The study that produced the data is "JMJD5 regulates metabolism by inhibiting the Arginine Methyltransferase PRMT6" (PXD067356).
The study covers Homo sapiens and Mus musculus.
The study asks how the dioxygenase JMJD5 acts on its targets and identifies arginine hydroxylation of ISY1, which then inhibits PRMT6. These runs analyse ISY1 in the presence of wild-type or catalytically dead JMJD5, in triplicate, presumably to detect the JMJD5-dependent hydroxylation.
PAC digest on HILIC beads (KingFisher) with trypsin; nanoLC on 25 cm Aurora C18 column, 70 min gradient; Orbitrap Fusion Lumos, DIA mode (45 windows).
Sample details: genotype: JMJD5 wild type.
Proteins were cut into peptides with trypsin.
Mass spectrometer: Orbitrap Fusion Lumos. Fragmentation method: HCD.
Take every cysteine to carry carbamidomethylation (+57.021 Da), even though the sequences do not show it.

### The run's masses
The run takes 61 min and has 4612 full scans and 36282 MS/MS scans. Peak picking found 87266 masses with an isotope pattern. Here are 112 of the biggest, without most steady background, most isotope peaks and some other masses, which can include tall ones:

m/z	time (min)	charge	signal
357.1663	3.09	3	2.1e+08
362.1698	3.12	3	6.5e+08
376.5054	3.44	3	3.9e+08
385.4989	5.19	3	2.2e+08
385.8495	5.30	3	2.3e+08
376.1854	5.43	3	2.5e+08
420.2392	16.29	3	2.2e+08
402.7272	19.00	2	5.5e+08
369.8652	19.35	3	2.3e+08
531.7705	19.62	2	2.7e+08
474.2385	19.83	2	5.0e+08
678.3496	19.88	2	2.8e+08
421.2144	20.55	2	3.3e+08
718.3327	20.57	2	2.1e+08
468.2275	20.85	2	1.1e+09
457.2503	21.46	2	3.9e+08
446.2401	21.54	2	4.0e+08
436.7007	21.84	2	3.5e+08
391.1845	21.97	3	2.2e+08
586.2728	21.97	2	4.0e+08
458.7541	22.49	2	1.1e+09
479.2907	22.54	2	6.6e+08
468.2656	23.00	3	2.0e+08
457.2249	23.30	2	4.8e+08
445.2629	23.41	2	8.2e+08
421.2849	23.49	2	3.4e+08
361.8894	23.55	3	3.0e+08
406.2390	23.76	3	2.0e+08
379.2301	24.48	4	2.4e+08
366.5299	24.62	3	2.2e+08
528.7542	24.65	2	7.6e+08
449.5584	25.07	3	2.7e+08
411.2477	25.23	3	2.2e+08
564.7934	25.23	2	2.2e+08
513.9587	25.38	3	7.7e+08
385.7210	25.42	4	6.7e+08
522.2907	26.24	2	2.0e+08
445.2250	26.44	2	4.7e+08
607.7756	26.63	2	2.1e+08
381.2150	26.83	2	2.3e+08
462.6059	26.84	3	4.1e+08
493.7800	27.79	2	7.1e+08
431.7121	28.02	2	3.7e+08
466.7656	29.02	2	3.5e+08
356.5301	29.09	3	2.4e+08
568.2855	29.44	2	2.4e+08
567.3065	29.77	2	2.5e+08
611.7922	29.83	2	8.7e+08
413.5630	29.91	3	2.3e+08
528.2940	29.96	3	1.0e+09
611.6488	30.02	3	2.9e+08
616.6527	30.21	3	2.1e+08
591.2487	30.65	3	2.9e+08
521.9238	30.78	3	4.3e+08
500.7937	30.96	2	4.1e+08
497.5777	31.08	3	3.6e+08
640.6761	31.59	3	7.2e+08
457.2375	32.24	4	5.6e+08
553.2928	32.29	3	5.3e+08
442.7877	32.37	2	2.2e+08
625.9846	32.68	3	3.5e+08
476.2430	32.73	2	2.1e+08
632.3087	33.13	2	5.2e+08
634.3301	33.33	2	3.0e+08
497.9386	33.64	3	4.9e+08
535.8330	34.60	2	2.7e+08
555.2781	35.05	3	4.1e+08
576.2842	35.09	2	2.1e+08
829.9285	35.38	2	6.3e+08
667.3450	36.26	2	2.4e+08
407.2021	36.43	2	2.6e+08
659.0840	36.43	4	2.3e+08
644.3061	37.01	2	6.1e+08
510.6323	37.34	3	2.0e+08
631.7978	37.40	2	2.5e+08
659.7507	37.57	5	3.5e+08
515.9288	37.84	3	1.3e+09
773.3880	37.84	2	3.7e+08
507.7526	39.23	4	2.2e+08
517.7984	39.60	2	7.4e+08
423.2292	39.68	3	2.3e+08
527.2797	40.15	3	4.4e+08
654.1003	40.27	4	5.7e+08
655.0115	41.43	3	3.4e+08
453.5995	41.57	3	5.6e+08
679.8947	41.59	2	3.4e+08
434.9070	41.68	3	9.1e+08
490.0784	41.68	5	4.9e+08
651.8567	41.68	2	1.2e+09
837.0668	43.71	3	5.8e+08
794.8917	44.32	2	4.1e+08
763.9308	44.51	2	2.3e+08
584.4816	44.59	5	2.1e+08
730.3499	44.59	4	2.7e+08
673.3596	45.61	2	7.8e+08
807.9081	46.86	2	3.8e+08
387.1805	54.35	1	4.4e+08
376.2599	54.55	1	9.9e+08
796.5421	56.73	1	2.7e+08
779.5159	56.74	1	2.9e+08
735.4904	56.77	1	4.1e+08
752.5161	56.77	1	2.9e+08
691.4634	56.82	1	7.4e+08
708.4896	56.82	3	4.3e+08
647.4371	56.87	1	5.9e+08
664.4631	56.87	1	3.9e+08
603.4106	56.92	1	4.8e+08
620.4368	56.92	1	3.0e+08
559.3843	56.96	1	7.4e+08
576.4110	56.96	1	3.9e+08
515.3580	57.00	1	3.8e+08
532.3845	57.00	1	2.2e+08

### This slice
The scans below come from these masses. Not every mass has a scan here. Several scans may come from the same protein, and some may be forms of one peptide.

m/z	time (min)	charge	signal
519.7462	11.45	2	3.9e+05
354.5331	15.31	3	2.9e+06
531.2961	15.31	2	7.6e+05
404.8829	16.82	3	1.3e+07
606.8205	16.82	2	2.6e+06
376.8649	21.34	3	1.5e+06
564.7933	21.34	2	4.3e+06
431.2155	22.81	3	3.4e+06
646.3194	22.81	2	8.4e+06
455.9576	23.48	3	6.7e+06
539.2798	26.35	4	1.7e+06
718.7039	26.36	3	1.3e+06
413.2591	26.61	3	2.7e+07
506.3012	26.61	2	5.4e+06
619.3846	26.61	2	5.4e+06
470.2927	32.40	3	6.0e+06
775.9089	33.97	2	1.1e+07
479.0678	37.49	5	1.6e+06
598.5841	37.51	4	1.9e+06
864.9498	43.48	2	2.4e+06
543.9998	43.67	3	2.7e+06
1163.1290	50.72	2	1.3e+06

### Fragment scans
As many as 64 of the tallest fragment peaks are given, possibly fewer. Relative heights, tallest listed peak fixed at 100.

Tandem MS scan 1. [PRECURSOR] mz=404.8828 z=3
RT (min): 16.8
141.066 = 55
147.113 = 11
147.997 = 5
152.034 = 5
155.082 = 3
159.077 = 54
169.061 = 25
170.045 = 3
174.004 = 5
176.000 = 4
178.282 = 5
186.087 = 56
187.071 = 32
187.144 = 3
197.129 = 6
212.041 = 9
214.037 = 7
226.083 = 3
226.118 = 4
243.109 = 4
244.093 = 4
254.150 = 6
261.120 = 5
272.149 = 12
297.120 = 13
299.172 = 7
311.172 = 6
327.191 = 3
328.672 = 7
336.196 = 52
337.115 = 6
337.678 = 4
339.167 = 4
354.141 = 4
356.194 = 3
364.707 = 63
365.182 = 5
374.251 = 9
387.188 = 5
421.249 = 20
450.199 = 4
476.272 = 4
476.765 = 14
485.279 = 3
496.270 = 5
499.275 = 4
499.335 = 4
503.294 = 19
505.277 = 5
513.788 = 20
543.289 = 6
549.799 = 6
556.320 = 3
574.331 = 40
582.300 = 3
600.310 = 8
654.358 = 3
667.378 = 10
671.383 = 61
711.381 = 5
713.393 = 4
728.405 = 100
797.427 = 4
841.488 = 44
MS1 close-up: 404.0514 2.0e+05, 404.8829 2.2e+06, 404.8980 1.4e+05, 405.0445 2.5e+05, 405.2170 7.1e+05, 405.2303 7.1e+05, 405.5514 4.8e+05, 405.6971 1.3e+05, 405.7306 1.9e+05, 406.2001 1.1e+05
Best candidate: GEGQLGPAERAK [0.99]
From: Elongation factor 2 (EEF2, P13639)
Fragment ions: {"728.41": "y7", "364.71": "y7(2+)", "671.38": "y6", "186.09": "int GQ", "159.08": "a2", "336.20": "y6(2+)", "841.49": "y8", "574.33": "y5", "187.07": "b2", "169.06": "b2-H2O", "513.79": "y10(2+)", "421.25": "y8(2+)", "503.29": "y4", "476.77": "y9-NH3(2+)", "147.11": "y1", "374.25": "y3", "299.17": "int GQL", "711.38": "y7-NH3", "505.28": "y10-NH3(2+)", "354.14": "b4-H2O", "476.27": "y9-H2O(2+)", "244.09": "b3", "226.12": "int GPA", "327.19": "y6-H2O(2+)", "654.36": "y6-NH3", "356.19": "y7-NH3(2+)", "155.08": "int GP", "226.08": "b3-H2O", "556.32": "y5-H2O", "485.28": "y9(2+)"}

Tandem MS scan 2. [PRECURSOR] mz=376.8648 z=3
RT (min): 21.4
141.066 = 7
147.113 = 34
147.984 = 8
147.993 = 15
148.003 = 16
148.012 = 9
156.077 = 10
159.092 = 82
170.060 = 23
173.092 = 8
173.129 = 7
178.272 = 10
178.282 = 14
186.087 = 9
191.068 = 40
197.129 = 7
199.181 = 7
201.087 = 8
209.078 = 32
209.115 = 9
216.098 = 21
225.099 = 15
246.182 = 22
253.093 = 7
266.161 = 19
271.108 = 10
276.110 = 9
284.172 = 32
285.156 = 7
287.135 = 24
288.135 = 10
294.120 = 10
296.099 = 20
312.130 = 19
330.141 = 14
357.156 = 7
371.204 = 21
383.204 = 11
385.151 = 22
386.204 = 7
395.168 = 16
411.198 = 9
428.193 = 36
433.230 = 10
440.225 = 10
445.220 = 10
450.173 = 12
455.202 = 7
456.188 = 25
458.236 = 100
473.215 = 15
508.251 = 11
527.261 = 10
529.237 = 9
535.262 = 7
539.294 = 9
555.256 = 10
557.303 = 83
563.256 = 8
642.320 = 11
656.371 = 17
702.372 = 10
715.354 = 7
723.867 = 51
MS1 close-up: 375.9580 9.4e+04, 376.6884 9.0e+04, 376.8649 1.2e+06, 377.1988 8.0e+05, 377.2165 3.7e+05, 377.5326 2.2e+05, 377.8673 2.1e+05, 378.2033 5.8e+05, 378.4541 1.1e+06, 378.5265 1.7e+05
Best candidate: WTGGAVVSSHK [0.99]
From: Uncharacterized protein KIAA1671 (KIAA1671, Q9BY89)
Fragment ions: {"458.24": "y4", "557.30": "y5", "159.09": "immonium W", "147.11": "y1", "284.17": "y2", "287.14": "int TGGA", "371.20": "y3", "216.10": "int TGG", "312.13": "int SSH", "266.16": "y2-H2O", "656.37": "y6", "473.22": "b5", "288.14": "b2", "440.23": "y4-H2O", "294.12": "int SSH-H2O", "445.22": "a5", "539.29": "y5-H2O", "411.20": "int VSSH", "186.09": "int GGA", "455.20": "b5-H2O", "285.16": "int GGAV"}

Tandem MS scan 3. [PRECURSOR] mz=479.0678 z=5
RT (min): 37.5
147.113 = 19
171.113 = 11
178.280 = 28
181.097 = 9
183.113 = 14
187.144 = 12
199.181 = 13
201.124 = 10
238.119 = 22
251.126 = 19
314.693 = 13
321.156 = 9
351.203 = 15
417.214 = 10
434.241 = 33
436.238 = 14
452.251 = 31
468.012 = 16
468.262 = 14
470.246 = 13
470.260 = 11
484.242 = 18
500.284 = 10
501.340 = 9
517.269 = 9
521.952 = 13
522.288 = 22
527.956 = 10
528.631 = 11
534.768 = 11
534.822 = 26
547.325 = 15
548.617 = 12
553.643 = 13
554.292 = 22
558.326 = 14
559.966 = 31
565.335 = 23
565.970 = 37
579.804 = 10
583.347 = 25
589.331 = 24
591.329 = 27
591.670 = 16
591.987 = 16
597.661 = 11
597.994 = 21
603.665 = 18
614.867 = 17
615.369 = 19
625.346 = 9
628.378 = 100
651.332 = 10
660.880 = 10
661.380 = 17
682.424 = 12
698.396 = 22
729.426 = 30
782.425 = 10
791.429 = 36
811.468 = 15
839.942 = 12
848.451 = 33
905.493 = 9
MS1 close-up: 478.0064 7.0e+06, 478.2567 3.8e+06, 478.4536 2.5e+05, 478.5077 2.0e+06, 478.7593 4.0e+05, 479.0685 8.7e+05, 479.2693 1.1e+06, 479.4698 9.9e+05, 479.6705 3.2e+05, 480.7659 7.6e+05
Best candidate: LGPTTLLNGELRPYHTPLRDK [0.90]
From: Uncharacterized protein KIAA1671 (KIAA1671, Q9BY89)
Fragment ions: {"628.38": "y5", "565.97": "y14(3+)", "791.43": "y13(2+)", "848.45": "y14(2+)", "452.25": "b5-H2O", "729.43": "y6", "583.35": "b6", "565.34": "b6-H2O", "698.40": "y11(2+)", "147.11": "y1", "603.67": "y15(3+)", "351.20": "b4-H2O", "314.69": "y5(2+)", "839.94": "y14-NH3(2+)", "171.11": "b2", "470.26": "b5", "527.96": "y13(3+)", "782.43": "y13-H2O(2+)"}

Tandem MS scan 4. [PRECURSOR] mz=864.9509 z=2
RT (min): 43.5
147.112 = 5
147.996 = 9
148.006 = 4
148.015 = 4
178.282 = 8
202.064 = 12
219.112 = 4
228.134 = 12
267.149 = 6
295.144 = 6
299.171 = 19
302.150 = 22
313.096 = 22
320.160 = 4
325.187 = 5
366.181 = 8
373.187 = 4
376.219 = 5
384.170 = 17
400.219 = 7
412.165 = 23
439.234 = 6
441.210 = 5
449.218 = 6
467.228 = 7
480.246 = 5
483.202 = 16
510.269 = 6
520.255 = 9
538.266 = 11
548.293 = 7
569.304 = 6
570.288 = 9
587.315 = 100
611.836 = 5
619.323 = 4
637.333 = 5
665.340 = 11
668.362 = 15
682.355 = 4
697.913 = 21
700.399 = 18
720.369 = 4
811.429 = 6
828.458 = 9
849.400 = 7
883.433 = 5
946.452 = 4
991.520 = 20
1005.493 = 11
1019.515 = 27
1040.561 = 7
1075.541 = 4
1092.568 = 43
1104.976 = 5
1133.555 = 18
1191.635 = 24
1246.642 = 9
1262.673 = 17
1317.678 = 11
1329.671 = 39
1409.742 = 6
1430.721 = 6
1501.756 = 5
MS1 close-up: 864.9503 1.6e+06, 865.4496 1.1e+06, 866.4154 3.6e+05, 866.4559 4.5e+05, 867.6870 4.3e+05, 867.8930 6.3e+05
Best candidate: ATFFAVTYQIPNTQK [0.98]
From: Uncharacterized protein KIAA1671 (KIAA1671, Q9BY89)
Fragment ions: {"587.32": "y5", "1092.57": "y9", "1191.64": "y10", "302.15": "b3-H2O", "991.52": "y8", "700.40": "y6", "1262.67": "y11", "538.27": "b5", "570.29": "y5-NH3", "520.26": "b5-H2O", "828.46": "y7", "366.18": "int FFA", "467.23": "b4", "510.27": "a5", "811.43": "y7-NH3", "439.23": "a4", "569.30": "y5-H2O", "295.14": "int FF", "1409.74": "y12", "267.15": "int FF-CO", "449.22": "b4-H2O", "441.21": "int PNTQ", "883.43": "b8-H2O", "325.19": "int IPN", "376.22": "y3", "147.11": "y1", "637.33": "b6", "219.11": "int FA", "720.37": "b7-H2O", "320.16": "b3", "619.32": "b6-H2O", "1075.54": "y9-NH3"}

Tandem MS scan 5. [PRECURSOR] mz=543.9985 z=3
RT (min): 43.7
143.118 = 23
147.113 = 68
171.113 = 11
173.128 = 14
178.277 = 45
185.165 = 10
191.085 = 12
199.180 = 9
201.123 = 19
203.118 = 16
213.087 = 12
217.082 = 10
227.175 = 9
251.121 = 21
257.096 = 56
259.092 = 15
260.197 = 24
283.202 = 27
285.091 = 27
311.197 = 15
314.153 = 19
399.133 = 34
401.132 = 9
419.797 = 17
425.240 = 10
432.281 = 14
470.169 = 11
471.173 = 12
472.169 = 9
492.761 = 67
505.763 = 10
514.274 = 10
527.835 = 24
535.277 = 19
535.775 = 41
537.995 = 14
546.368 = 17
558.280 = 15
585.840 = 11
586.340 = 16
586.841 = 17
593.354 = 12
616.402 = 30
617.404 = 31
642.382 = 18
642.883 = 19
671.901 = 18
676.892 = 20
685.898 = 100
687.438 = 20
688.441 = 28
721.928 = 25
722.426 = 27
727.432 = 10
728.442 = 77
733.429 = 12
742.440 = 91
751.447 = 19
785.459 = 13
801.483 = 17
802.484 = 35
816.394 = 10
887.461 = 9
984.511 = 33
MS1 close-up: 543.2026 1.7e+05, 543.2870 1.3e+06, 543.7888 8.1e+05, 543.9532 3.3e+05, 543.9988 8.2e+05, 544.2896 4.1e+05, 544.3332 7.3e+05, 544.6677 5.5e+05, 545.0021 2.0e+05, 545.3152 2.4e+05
Best candidate: AVTLRSLRSWLSLK [0.90]
From: Uncharacterized protein KIAA1671 (KIAA1671, Q9BY89)
Fragment ions: {"685.90": "b12(2+)", "742.44": "b13(2+)", "147.11": "y1", "722.43": "y12-NH3(2+) 13C", "721.93": "y12-NH3(2+)", "260.20": "y2", "143.12": "a2", "676.89": "b12-H2O(2+)", "642.88": "b11(2+) 13C", "642.38": "b11(2+)", "538.00": "parent-H2O(3+)", "733.43": "y6", "171.11": "b2", "585.84": "b10(2+)"}

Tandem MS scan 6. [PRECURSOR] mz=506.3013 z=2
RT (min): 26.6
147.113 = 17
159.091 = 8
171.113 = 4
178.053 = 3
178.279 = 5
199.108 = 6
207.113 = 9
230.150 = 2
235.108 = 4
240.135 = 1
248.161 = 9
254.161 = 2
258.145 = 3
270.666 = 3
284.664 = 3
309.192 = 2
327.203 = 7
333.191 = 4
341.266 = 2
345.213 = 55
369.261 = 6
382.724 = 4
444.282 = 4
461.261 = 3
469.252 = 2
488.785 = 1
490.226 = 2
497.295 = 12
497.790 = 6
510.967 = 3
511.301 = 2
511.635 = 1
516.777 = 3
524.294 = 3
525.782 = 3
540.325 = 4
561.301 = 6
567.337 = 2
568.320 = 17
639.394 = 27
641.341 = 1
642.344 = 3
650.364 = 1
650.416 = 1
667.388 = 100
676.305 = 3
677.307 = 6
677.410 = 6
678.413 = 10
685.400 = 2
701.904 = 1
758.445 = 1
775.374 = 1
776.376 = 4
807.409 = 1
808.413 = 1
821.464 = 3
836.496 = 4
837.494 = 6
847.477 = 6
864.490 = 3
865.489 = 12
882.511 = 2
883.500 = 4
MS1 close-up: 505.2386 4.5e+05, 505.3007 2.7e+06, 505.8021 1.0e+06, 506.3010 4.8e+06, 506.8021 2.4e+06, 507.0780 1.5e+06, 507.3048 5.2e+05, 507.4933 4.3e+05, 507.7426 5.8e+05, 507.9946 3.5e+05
Best candidate: PRNTVVPTK [0.99]
From: Endoplasmic reticulum chaperone BiP (HSPA5, P11021)
Fragment ions: {"667.39": "b6", "345.21": "y3", "639.39": "a6", "147.11": "y1", "568.32": "b5", "865.49": "b8", "497.30": "parent-H2O(2+)", "248.16": "y2", "327.20": "y3-H2O", "837.49": "a8", "497.79": "parent-NH3(2+)", "847.48": "b8-H2O", "199.11": "int PT", "444.28": "y4", "171.11": "int PT-CO", "382.72": "b7(2+)", "540.33": "a5", "284.66": "b5(2+)", "469.25": "b4", "230.15": "y2-H2O", "254.16": "b2", "758.45": "y7", "650.36": "b6-NH3"}

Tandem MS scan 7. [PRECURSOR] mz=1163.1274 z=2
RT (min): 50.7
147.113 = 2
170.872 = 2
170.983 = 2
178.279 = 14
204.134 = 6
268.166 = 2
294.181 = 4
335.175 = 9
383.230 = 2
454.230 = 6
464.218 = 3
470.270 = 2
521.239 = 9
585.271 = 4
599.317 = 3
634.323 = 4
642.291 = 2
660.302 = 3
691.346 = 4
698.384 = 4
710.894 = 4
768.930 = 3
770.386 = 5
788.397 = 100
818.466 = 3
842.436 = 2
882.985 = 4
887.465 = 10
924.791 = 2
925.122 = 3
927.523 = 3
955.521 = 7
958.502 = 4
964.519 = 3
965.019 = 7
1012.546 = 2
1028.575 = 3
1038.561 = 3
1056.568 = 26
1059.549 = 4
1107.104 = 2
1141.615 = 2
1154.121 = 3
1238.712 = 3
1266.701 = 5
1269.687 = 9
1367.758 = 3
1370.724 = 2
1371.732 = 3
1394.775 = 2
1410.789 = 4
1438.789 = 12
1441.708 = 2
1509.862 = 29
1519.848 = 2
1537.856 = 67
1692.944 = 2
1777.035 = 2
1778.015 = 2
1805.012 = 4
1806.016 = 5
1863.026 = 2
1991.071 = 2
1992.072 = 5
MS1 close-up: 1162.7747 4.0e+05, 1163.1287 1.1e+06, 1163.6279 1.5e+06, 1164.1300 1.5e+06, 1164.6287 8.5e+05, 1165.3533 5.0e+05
Best candidate: (+42.01)-ATRVEVGSITPLTAVPGLGEMGK [0.99]
From: Uncharacterized protein KIAA1671 (KIAA1671, Q9BY89)
Fragment ions: {"788.40": "y8", "1537.86": "b15", "1509.86": "a15", "1056.57": "b10", "1438.79": "b14", "887.47": "y9", "335.18": "y3", "1269.69": "y13", "521.24": "y5", "955.52": "b9", "204.13": "y2", "454.23": "int PGLGE", "1992.07": "b20 13C", "1266.70": "b12", "770.39": "y8-H2O", "1806.02": "b18 13C", "634.32": "y6", "710.89": "b14-H2O(2+)", "585.27": "int PGLGEM", "958.50": "y10", "1410.79": "a14", "691.35": "y7", "1059.55": "y11", "698.38": "b6", "1805.01": "b18", "1154.12": "parent-H2O(2+)", "1038.56": "b10-H2O", "1367.76": "b13", "1371.73": "y14 13C", "1238.71": "a12", "1028.58": "a10", "599.32": "b5", "927.52": "a9", "464.22": "y4", "1370.72": "y14", "1991.07": "b20", "842.44": "b8", "268.17": "int AVP", "383.23": "int PLTA", "147.11": "y1", "470.27": "b4", "1519.85": "b15-H2O"}

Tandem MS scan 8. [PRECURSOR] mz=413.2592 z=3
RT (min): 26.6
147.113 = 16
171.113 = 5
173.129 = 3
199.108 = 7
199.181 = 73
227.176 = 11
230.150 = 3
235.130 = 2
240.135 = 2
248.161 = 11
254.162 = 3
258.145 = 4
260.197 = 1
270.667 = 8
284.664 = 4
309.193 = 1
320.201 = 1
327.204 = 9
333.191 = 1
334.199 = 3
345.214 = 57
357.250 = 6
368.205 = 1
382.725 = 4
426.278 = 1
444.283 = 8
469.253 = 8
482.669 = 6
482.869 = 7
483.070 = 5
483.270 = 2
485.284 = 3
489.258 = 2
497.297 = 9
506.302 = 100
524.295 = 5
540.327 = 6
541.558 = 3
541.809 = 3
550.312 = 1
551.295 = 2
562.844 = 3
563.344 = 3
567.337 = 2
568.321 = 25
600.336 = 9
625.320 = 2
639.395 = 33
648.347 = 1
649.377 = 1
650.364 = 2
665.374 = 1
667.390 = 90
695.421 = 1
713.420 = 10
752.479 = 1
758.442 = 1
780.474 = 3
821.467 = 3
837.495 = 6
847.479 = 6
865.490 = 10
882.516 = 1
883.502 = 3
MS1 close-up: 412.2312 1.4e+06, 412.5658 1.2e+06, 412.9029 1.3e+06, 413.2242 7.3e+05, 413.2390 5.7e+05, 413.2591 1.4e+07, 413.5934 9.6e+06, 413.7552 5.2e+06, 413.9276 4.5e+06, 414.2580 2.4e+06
Against scan 6, this peptide measures about 226.17 Da heavier. The two peak together, so the shorter may have broken off the longer in the ion source. The peaks in common include scan 6's y1, y2, y3, y4 and y7. Moved by the same mass: scan 6's b4 to 695.42 (b6 here).
Best candidate: LIPRNTVVPTK [0.99]
From: Endoplasmic reticulum chaperone BiP (HSPA5, P11021)
Fragment ions: {"506.30": "y9(2+)", "667.39": "int PRNTVV", "199.18": "a2", "345.21": "y3", "568.32": "int PRNTV", "147.11": "y1", "227.18": "b2", "248.16": "y2", "497.30": "y9-H2O(2+)", "327.20": "y3-H2O", "469.25": "int PRNT", "444.28": "y4", "199.11": "int PT", "171.11": "int PT-CO", "230.15": "y2-H2O", "254.16": "int PR", "563.34": "y10(2+) 13C", "562.84": "y10(2+)", "695.42": "b6", "368.21": "int PRN", "758.44": "y7"}

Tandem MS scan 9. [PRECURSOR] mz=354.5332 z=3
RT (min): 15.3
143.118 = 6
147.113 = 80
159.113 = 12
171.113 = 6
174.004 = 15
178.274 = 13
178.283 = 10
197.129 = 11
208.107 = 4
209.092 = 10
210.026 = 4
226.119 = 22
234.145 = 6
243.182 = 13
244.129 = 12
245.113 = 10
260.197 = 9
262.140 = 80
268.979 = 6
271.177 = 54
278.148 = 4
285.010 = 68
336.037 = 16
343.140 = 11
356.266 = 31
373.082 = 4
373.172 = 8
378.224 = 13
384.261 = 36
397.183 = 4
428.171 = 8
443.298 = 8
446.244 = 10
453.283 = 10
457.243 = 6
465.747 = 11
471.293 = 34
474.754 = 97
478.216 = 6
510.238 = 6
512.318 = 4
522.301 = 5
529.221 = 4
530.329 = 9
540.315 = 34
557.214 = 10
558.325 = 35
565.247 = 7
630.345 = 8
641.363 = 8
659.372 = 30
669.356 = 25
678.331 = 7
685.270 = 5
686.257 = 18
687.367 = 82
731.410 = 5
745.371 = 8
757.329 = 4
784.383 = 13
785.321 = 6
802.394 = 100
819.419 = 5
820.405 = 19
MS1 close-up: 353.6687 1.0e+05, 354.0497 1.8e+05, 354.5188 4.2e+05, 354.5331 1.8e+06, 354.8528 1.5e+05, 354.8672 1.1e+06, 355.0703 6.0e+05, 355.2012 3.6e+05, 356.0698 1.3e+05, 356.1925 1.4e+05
Best candidate: LGGK(+28.03)LSSEDK [0.90]
From: Endoplasmic reticulum chaperone BiP (HSPA5, P11021)
Fragment ions: {"474.75": "y9(2+)", "262.14": "y2", "147.11": "y1", "271.18": "int GGK(+28.03)", "384.26": "b4", "356.27": "a4", "244.13": "y2-H2O", "465.75": "y9-H2O(2+)", "245.11": "y2-NH3", "446.24": "y8(2+)", "373.17": "y3-H2O", "678.33": "y6", "565.25": "y5", "171.11": "b2", "143.12": "a2", "478.22": "y4"}

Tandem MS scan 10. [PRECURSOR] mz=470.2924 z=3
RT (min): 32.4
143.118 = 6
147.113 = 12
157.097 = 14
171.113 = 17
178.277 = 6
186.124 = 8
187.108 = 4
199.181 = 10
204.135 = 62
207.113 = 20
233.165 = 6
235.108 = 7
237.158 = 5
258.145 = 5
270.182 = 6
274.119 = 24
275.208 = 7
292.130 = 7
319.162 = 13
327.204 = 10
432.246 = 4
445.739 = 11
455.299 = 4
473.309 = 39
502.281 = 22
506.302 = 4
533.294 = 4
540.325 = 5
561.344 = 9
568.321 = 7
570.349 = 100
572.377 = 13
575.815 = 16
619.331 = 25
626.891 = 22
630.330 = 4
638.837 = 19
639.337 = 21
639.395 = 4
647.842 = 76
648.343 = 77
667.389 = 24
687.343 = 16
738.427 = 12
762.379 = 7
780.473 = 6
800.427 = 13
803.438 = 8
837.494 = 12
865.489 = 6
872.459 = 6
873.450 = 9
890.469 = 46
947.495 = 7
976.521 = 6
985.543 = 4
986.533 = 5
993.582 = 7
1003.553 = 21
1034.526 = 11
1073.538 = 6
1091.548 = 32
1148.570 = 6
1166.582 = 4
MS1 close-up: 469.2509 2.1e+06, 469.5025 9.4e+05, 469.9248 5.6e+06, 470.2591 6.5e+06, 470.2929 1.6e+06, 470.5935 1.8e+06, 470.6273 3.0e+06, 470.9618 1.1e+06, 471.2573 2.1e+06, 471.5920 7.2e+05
Best candidate: (+43.01)-LIPRNTVVPTKK [0.85]; or another sequence or form [0.15]
From: Endoplasmic reticulum chaperone BiP (HSPA5, P11021)
Fragment ions: {"570.35": "y10(2+)", "473.31": "y4", "667.39": "int PRNTVV", "626.89": "y11(2+)", "157.10": "b1", "572.38": "y5", "837.49": "b7", "147.11": "y1", "738.43": "b6", "327.20": "int PTK", "561.34": "y10-H2O(2+)", "275.21": "y2", "568.32": "int PRNTV", "270.18": "b2", "237.16": "y4(2+)", "455.30": "y4-H2O"}

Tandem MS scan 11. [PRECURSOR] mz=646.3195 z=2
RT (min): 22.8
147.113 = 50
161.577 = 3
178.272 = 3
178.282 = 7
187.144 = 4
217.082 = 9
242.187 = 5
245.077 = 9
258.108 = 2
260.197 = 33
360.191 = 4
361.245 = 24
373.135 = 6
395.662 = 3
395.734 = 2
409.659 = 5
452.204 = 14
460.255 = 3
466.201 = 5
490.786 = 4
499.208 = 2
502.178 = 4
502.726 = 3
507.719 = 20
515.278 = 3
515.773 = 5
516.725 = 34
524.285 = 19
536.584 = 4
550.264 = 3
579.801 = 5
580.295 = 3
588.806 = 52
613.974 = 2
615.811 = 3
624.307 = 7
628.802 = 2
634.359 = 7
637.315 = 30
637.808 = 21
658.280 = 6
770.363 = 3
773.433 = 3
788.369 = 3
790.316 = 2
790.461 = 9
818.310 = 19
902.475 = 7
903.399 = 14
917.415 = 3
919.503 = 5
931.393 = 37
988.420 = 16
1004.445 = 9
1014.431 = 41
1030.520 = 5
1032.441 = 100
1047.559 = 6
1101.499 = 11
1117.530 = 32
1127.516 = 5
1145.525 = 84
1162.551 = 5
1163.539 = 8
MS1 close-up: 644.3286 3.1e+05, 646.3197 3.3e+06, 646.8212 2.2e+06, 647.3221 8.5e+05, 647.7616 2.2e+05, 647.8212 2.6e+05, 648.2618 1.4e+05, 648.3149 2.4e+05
Best candidate: DEQERCITIK [0.99]
From: Elongation factor 2 (EEF2, P13639)
Fragment ions: {"1032.44": "b8", "1145.53": "b9", "588.81": "y9(2+)", "147.11": "y1", "1014.43": "b8-H2O", "931.39": "b7", "516.73": "b8(2+)", "260.20": "y2", "1117.53": "a9", "637.32": "parent-H2O(2+)", "361.25": "y3", "637.81": "parent-NH3(2+)", "507.72": "b8-H2O(2+)", "524.29": "y8(2+)", "818.31": "b6", "903.40": "a7", "1004.45": "a8", "245.08": "b2", "217.08": "a2", "790.46": "y6", "634.36": "y5", "902.48": "y7-NH3", "1047.56": "y8", "658.28": "b5", "373.14": "b3", "1127.52": "b9-H2O", "919.50": "y7", "515.77": "y8-NH3(2+)", "242.19": "y2-H2O", "466.20": "b7(2+)", "409.66": "b6(2+)", "579.80": "y9-H2O(2+)", "502.18": "b4", "773.43": "y6-NH3", "460.26": "y7(2+)", "515.28": "y8-H2O(2+)", "580.30": "y9-NH3(2+)", "395.73": "y6(2+)", "790.32": "a6", "258.11": "int EQ"}

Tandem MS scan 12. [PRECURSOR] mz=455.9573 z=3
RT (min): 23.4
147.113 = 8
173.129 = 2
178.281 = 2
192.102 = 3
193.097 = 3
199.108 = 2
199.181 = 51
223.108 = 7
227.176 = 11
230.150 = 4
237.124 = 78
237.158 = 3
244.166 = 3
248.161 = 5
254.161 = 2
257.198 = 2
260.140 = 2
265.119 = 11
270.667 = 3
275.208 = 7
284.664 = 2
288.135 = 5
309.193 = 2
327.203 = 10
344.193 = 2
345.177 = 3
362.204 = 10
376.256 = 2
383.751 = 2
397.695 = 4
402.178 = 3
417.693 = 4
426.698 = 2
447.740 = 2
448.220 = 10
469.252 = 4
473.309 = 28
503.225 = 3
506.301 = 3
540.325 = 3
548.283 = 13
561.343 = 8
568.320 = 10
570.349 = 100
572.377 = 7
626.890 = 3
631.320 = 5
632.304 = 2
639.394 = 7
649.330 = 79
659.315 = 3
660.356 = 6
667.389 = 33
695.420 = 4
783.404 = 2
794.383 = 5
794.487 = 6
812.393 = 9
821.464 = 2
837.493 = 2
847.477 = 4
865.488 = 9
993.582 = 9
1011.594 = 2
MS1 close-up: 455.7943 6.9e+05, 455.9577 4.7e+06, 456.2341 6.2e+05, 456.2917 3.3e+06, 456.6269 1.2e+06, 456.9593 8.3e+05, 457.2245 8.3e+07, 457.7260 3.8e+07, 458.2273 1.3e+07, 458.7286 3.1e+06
Compared with scan 10, this peptide measures about 43.01 Da lighter. Recurring here: scan 10's y1, y2, y4, y4(2+), y5, y10(2+) and y11(2+). Shifted by that mass: scan 10's b2 to 227.18, b6 to 695.42, b7 to 794.49.
Best candidate: LIPRNTVVPTKK [0.99]
From: Endoplasmic reticulum chaperone BiP (HSPA5, P11021)
Fragment ions: {"570.35": "y10(2+)", "199.18": "a2", "667.39": "int PRNTVV", "473.31": "y4", "227.18": "b2", "568.32": "int PRNTV", "327.20": "int PTK", "561.34": "y10-H2O(2+)", "147.11": "y1", "275.21": "y2", "572.38": "y5", "794.49": "b7", "469.25": "int PRNT", "695.42": "b6", "237.16": "y4(2+)", "626.89": "y11(2+)", "376.26": "y3", "257.20": "y2-H2O", "309.19": "int PTK-H2O"}

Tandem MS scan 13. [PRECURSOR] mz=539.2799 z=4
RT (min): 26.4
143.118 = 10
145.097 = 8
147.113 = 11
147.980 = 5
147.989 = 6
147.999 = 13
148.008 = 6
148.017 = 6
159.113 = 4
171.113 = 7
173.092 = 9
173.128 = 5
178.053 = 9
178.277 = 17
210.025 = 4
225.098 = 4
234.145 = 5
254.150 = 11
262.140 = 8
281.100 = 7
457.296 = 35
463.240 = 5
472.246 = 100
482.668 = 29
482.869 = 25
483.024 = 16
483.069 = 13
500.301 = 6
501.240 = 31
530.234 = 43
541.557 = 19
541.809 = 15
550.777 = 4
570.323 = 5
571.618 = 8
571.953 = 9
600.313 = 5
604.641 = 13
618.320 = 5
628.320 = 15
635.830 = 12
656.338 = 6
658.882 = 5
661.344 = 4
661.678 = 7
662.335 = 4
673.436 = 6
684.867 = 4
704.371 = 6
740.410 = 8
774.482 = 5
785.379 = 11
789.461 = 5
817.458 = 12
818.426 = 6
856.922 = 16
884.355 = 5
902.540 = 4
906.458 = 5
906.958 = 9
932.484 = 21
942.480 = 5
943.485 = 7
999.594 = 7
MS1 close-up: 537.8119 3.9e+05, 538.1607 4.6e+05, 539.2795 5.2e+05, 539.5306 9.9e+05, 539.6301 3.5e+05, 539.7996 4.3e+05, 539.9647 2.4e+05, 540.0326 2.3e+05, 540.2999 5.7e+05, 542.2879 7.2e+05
Best candidate: ATVAVSEEHCAPGATSVRAIK [0.90]
From: Uncharacterized protein KIAA1671 (KIAA1671, Q9BY89)
Fragment ions: {"856.92": "y16(2+)", "628.32": "y18(3+)", "604.64": "y17(3+)", "147.11": "y1", "254.15": "b3-H2O", "571.95": "y16(3+) 13C", "906.96": "y17(2+) 13C", "173.09": "b2", "571.62": "y16(3+)", "145.10": "a2", "661.68": "y19(3+) 13C", "999.59": "y10", "673.44": "y6", "500.30": "y10(2+)", "774.48": "y7", "906.46": "y17(2+)", "902.54": "y9", "661.34": "y19(3+)"}

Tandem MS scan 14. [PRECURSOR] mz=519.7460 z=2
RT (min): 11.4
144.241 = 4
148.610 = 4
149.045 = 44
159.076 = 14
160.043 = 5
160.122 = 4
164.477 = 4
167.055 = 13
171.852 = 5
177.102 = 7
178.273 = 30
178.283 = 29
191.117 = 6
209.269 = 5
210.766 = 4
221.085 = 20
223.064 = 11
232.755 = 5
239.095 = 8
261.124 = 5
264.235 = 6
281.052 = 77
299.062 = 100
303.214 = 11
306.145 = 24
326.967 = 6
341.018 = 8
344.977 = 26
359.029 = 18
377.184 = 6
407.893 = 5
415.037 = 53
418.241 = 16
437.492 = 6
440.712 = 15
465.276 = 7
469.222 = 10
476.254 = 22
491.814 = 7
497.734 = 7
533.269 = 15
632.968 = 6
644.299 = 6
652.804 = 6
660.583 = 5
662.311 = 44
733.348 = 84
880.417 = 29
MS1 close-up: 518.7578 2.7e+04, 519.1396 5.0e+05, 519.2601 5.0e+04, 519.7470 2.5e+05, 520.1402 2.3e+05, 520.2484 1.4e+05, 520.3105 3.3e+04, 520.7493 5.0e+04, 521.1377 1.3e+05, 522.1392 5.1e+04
Best candidate: TGFAEDDRK [0.99]
From: Uncharacterized protein KIAA1671 (KIAA1671, Q9BY89)
Fragment ions: {"733.35": "y6", "662.31": "y5", "880.42": "y7", "306.15": "b3", "418.24": "y3", "440.71": "y7(2+)", "533.27": "y4", "159.08": "b2", "303.21": "y2", "469.22": "y8(2+)", "644.30": "y5-H2O", "377.18": "b4"}

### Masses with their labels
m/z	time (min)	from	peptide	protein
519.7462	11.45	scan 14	TGFAEDDRK	KIAA1671
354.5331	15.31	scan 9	LGGK(+28.03)LSSEDK	HSPA5
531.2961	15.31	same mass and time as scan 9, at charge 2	LGGK(+28.03)LSSEDK	HSPA5
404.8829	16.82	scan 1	GEGQLGPAERAK	EEF2
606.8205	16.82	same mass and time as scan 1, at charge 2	GEGQLGPAERAK	EEF2
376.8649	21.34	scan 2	WTGGAVVSSHK	KIAA1671
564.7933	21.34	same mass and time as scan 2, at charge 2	WTGGAVVSSHK	KIAA1671
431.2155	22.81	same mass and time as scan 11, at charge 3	DEQERCITIK	EEF2
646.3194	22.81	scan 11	DEQERCITIK	EEF2
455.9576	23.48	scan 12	LIPRNTVVPTKK	HSPA5
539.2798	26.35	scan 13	ATVAVSEEHCAPGATSVRAIK	KIAA1671
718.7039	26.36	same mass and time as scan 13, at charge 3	ATVAVSEEHCAPGATSVRAIK	KIAA1671
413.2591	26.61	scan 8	LIPRNTVVPTK	HSPA5
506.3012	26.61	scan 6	PRNTVVPTK	HSPA5
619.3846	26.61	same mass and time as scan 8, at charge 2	LIPRNTVVPTK	HSPA5
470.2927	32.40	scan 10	(+43.01)-LIPRNTVVPTKK	HSPA5
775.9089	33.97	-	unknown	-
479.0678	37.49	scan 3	LGPTTLLNGELRPYHTPLRDK	KIAA1671
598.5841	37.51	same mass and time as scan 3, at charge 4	LGPTTLLNGELRPYHTPLRDK	KIAA1671
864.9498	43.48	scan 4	ATFFAVTYQIPNTQK	KIAA1671
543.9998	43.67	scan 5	AVTLRSLRSWLSLK	KIAA1671
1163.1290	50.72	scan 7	(+42.01)-ATRVEVGSITPLTAVPGLGEMGK	KIAA1671

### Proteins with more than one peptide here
- Scans 1 and 11: 2 peptides of Elongation factor 2 (EEF2, P13639). These scans cover residues 62-71 and 240-251 of its 858 residues.
- Scans 2, 3, 4, 5, 7, 13 and 14: 7 peptides of Uncharacterized protein KIAA1671 (KIAA1671, Q9BY89). These scans cover residues 2-24, 684-704, 756-769, 822-853, 1025-1039 and 1322-1330 of its 1806 residues.
- Scans 6, 8, 9, 10 and 12: 4 peptides of Endoplasmic reticulum chaperone BiP (HSPA5, P11021). These scans cover residues 436-447 and 582-591 of its 654 residues.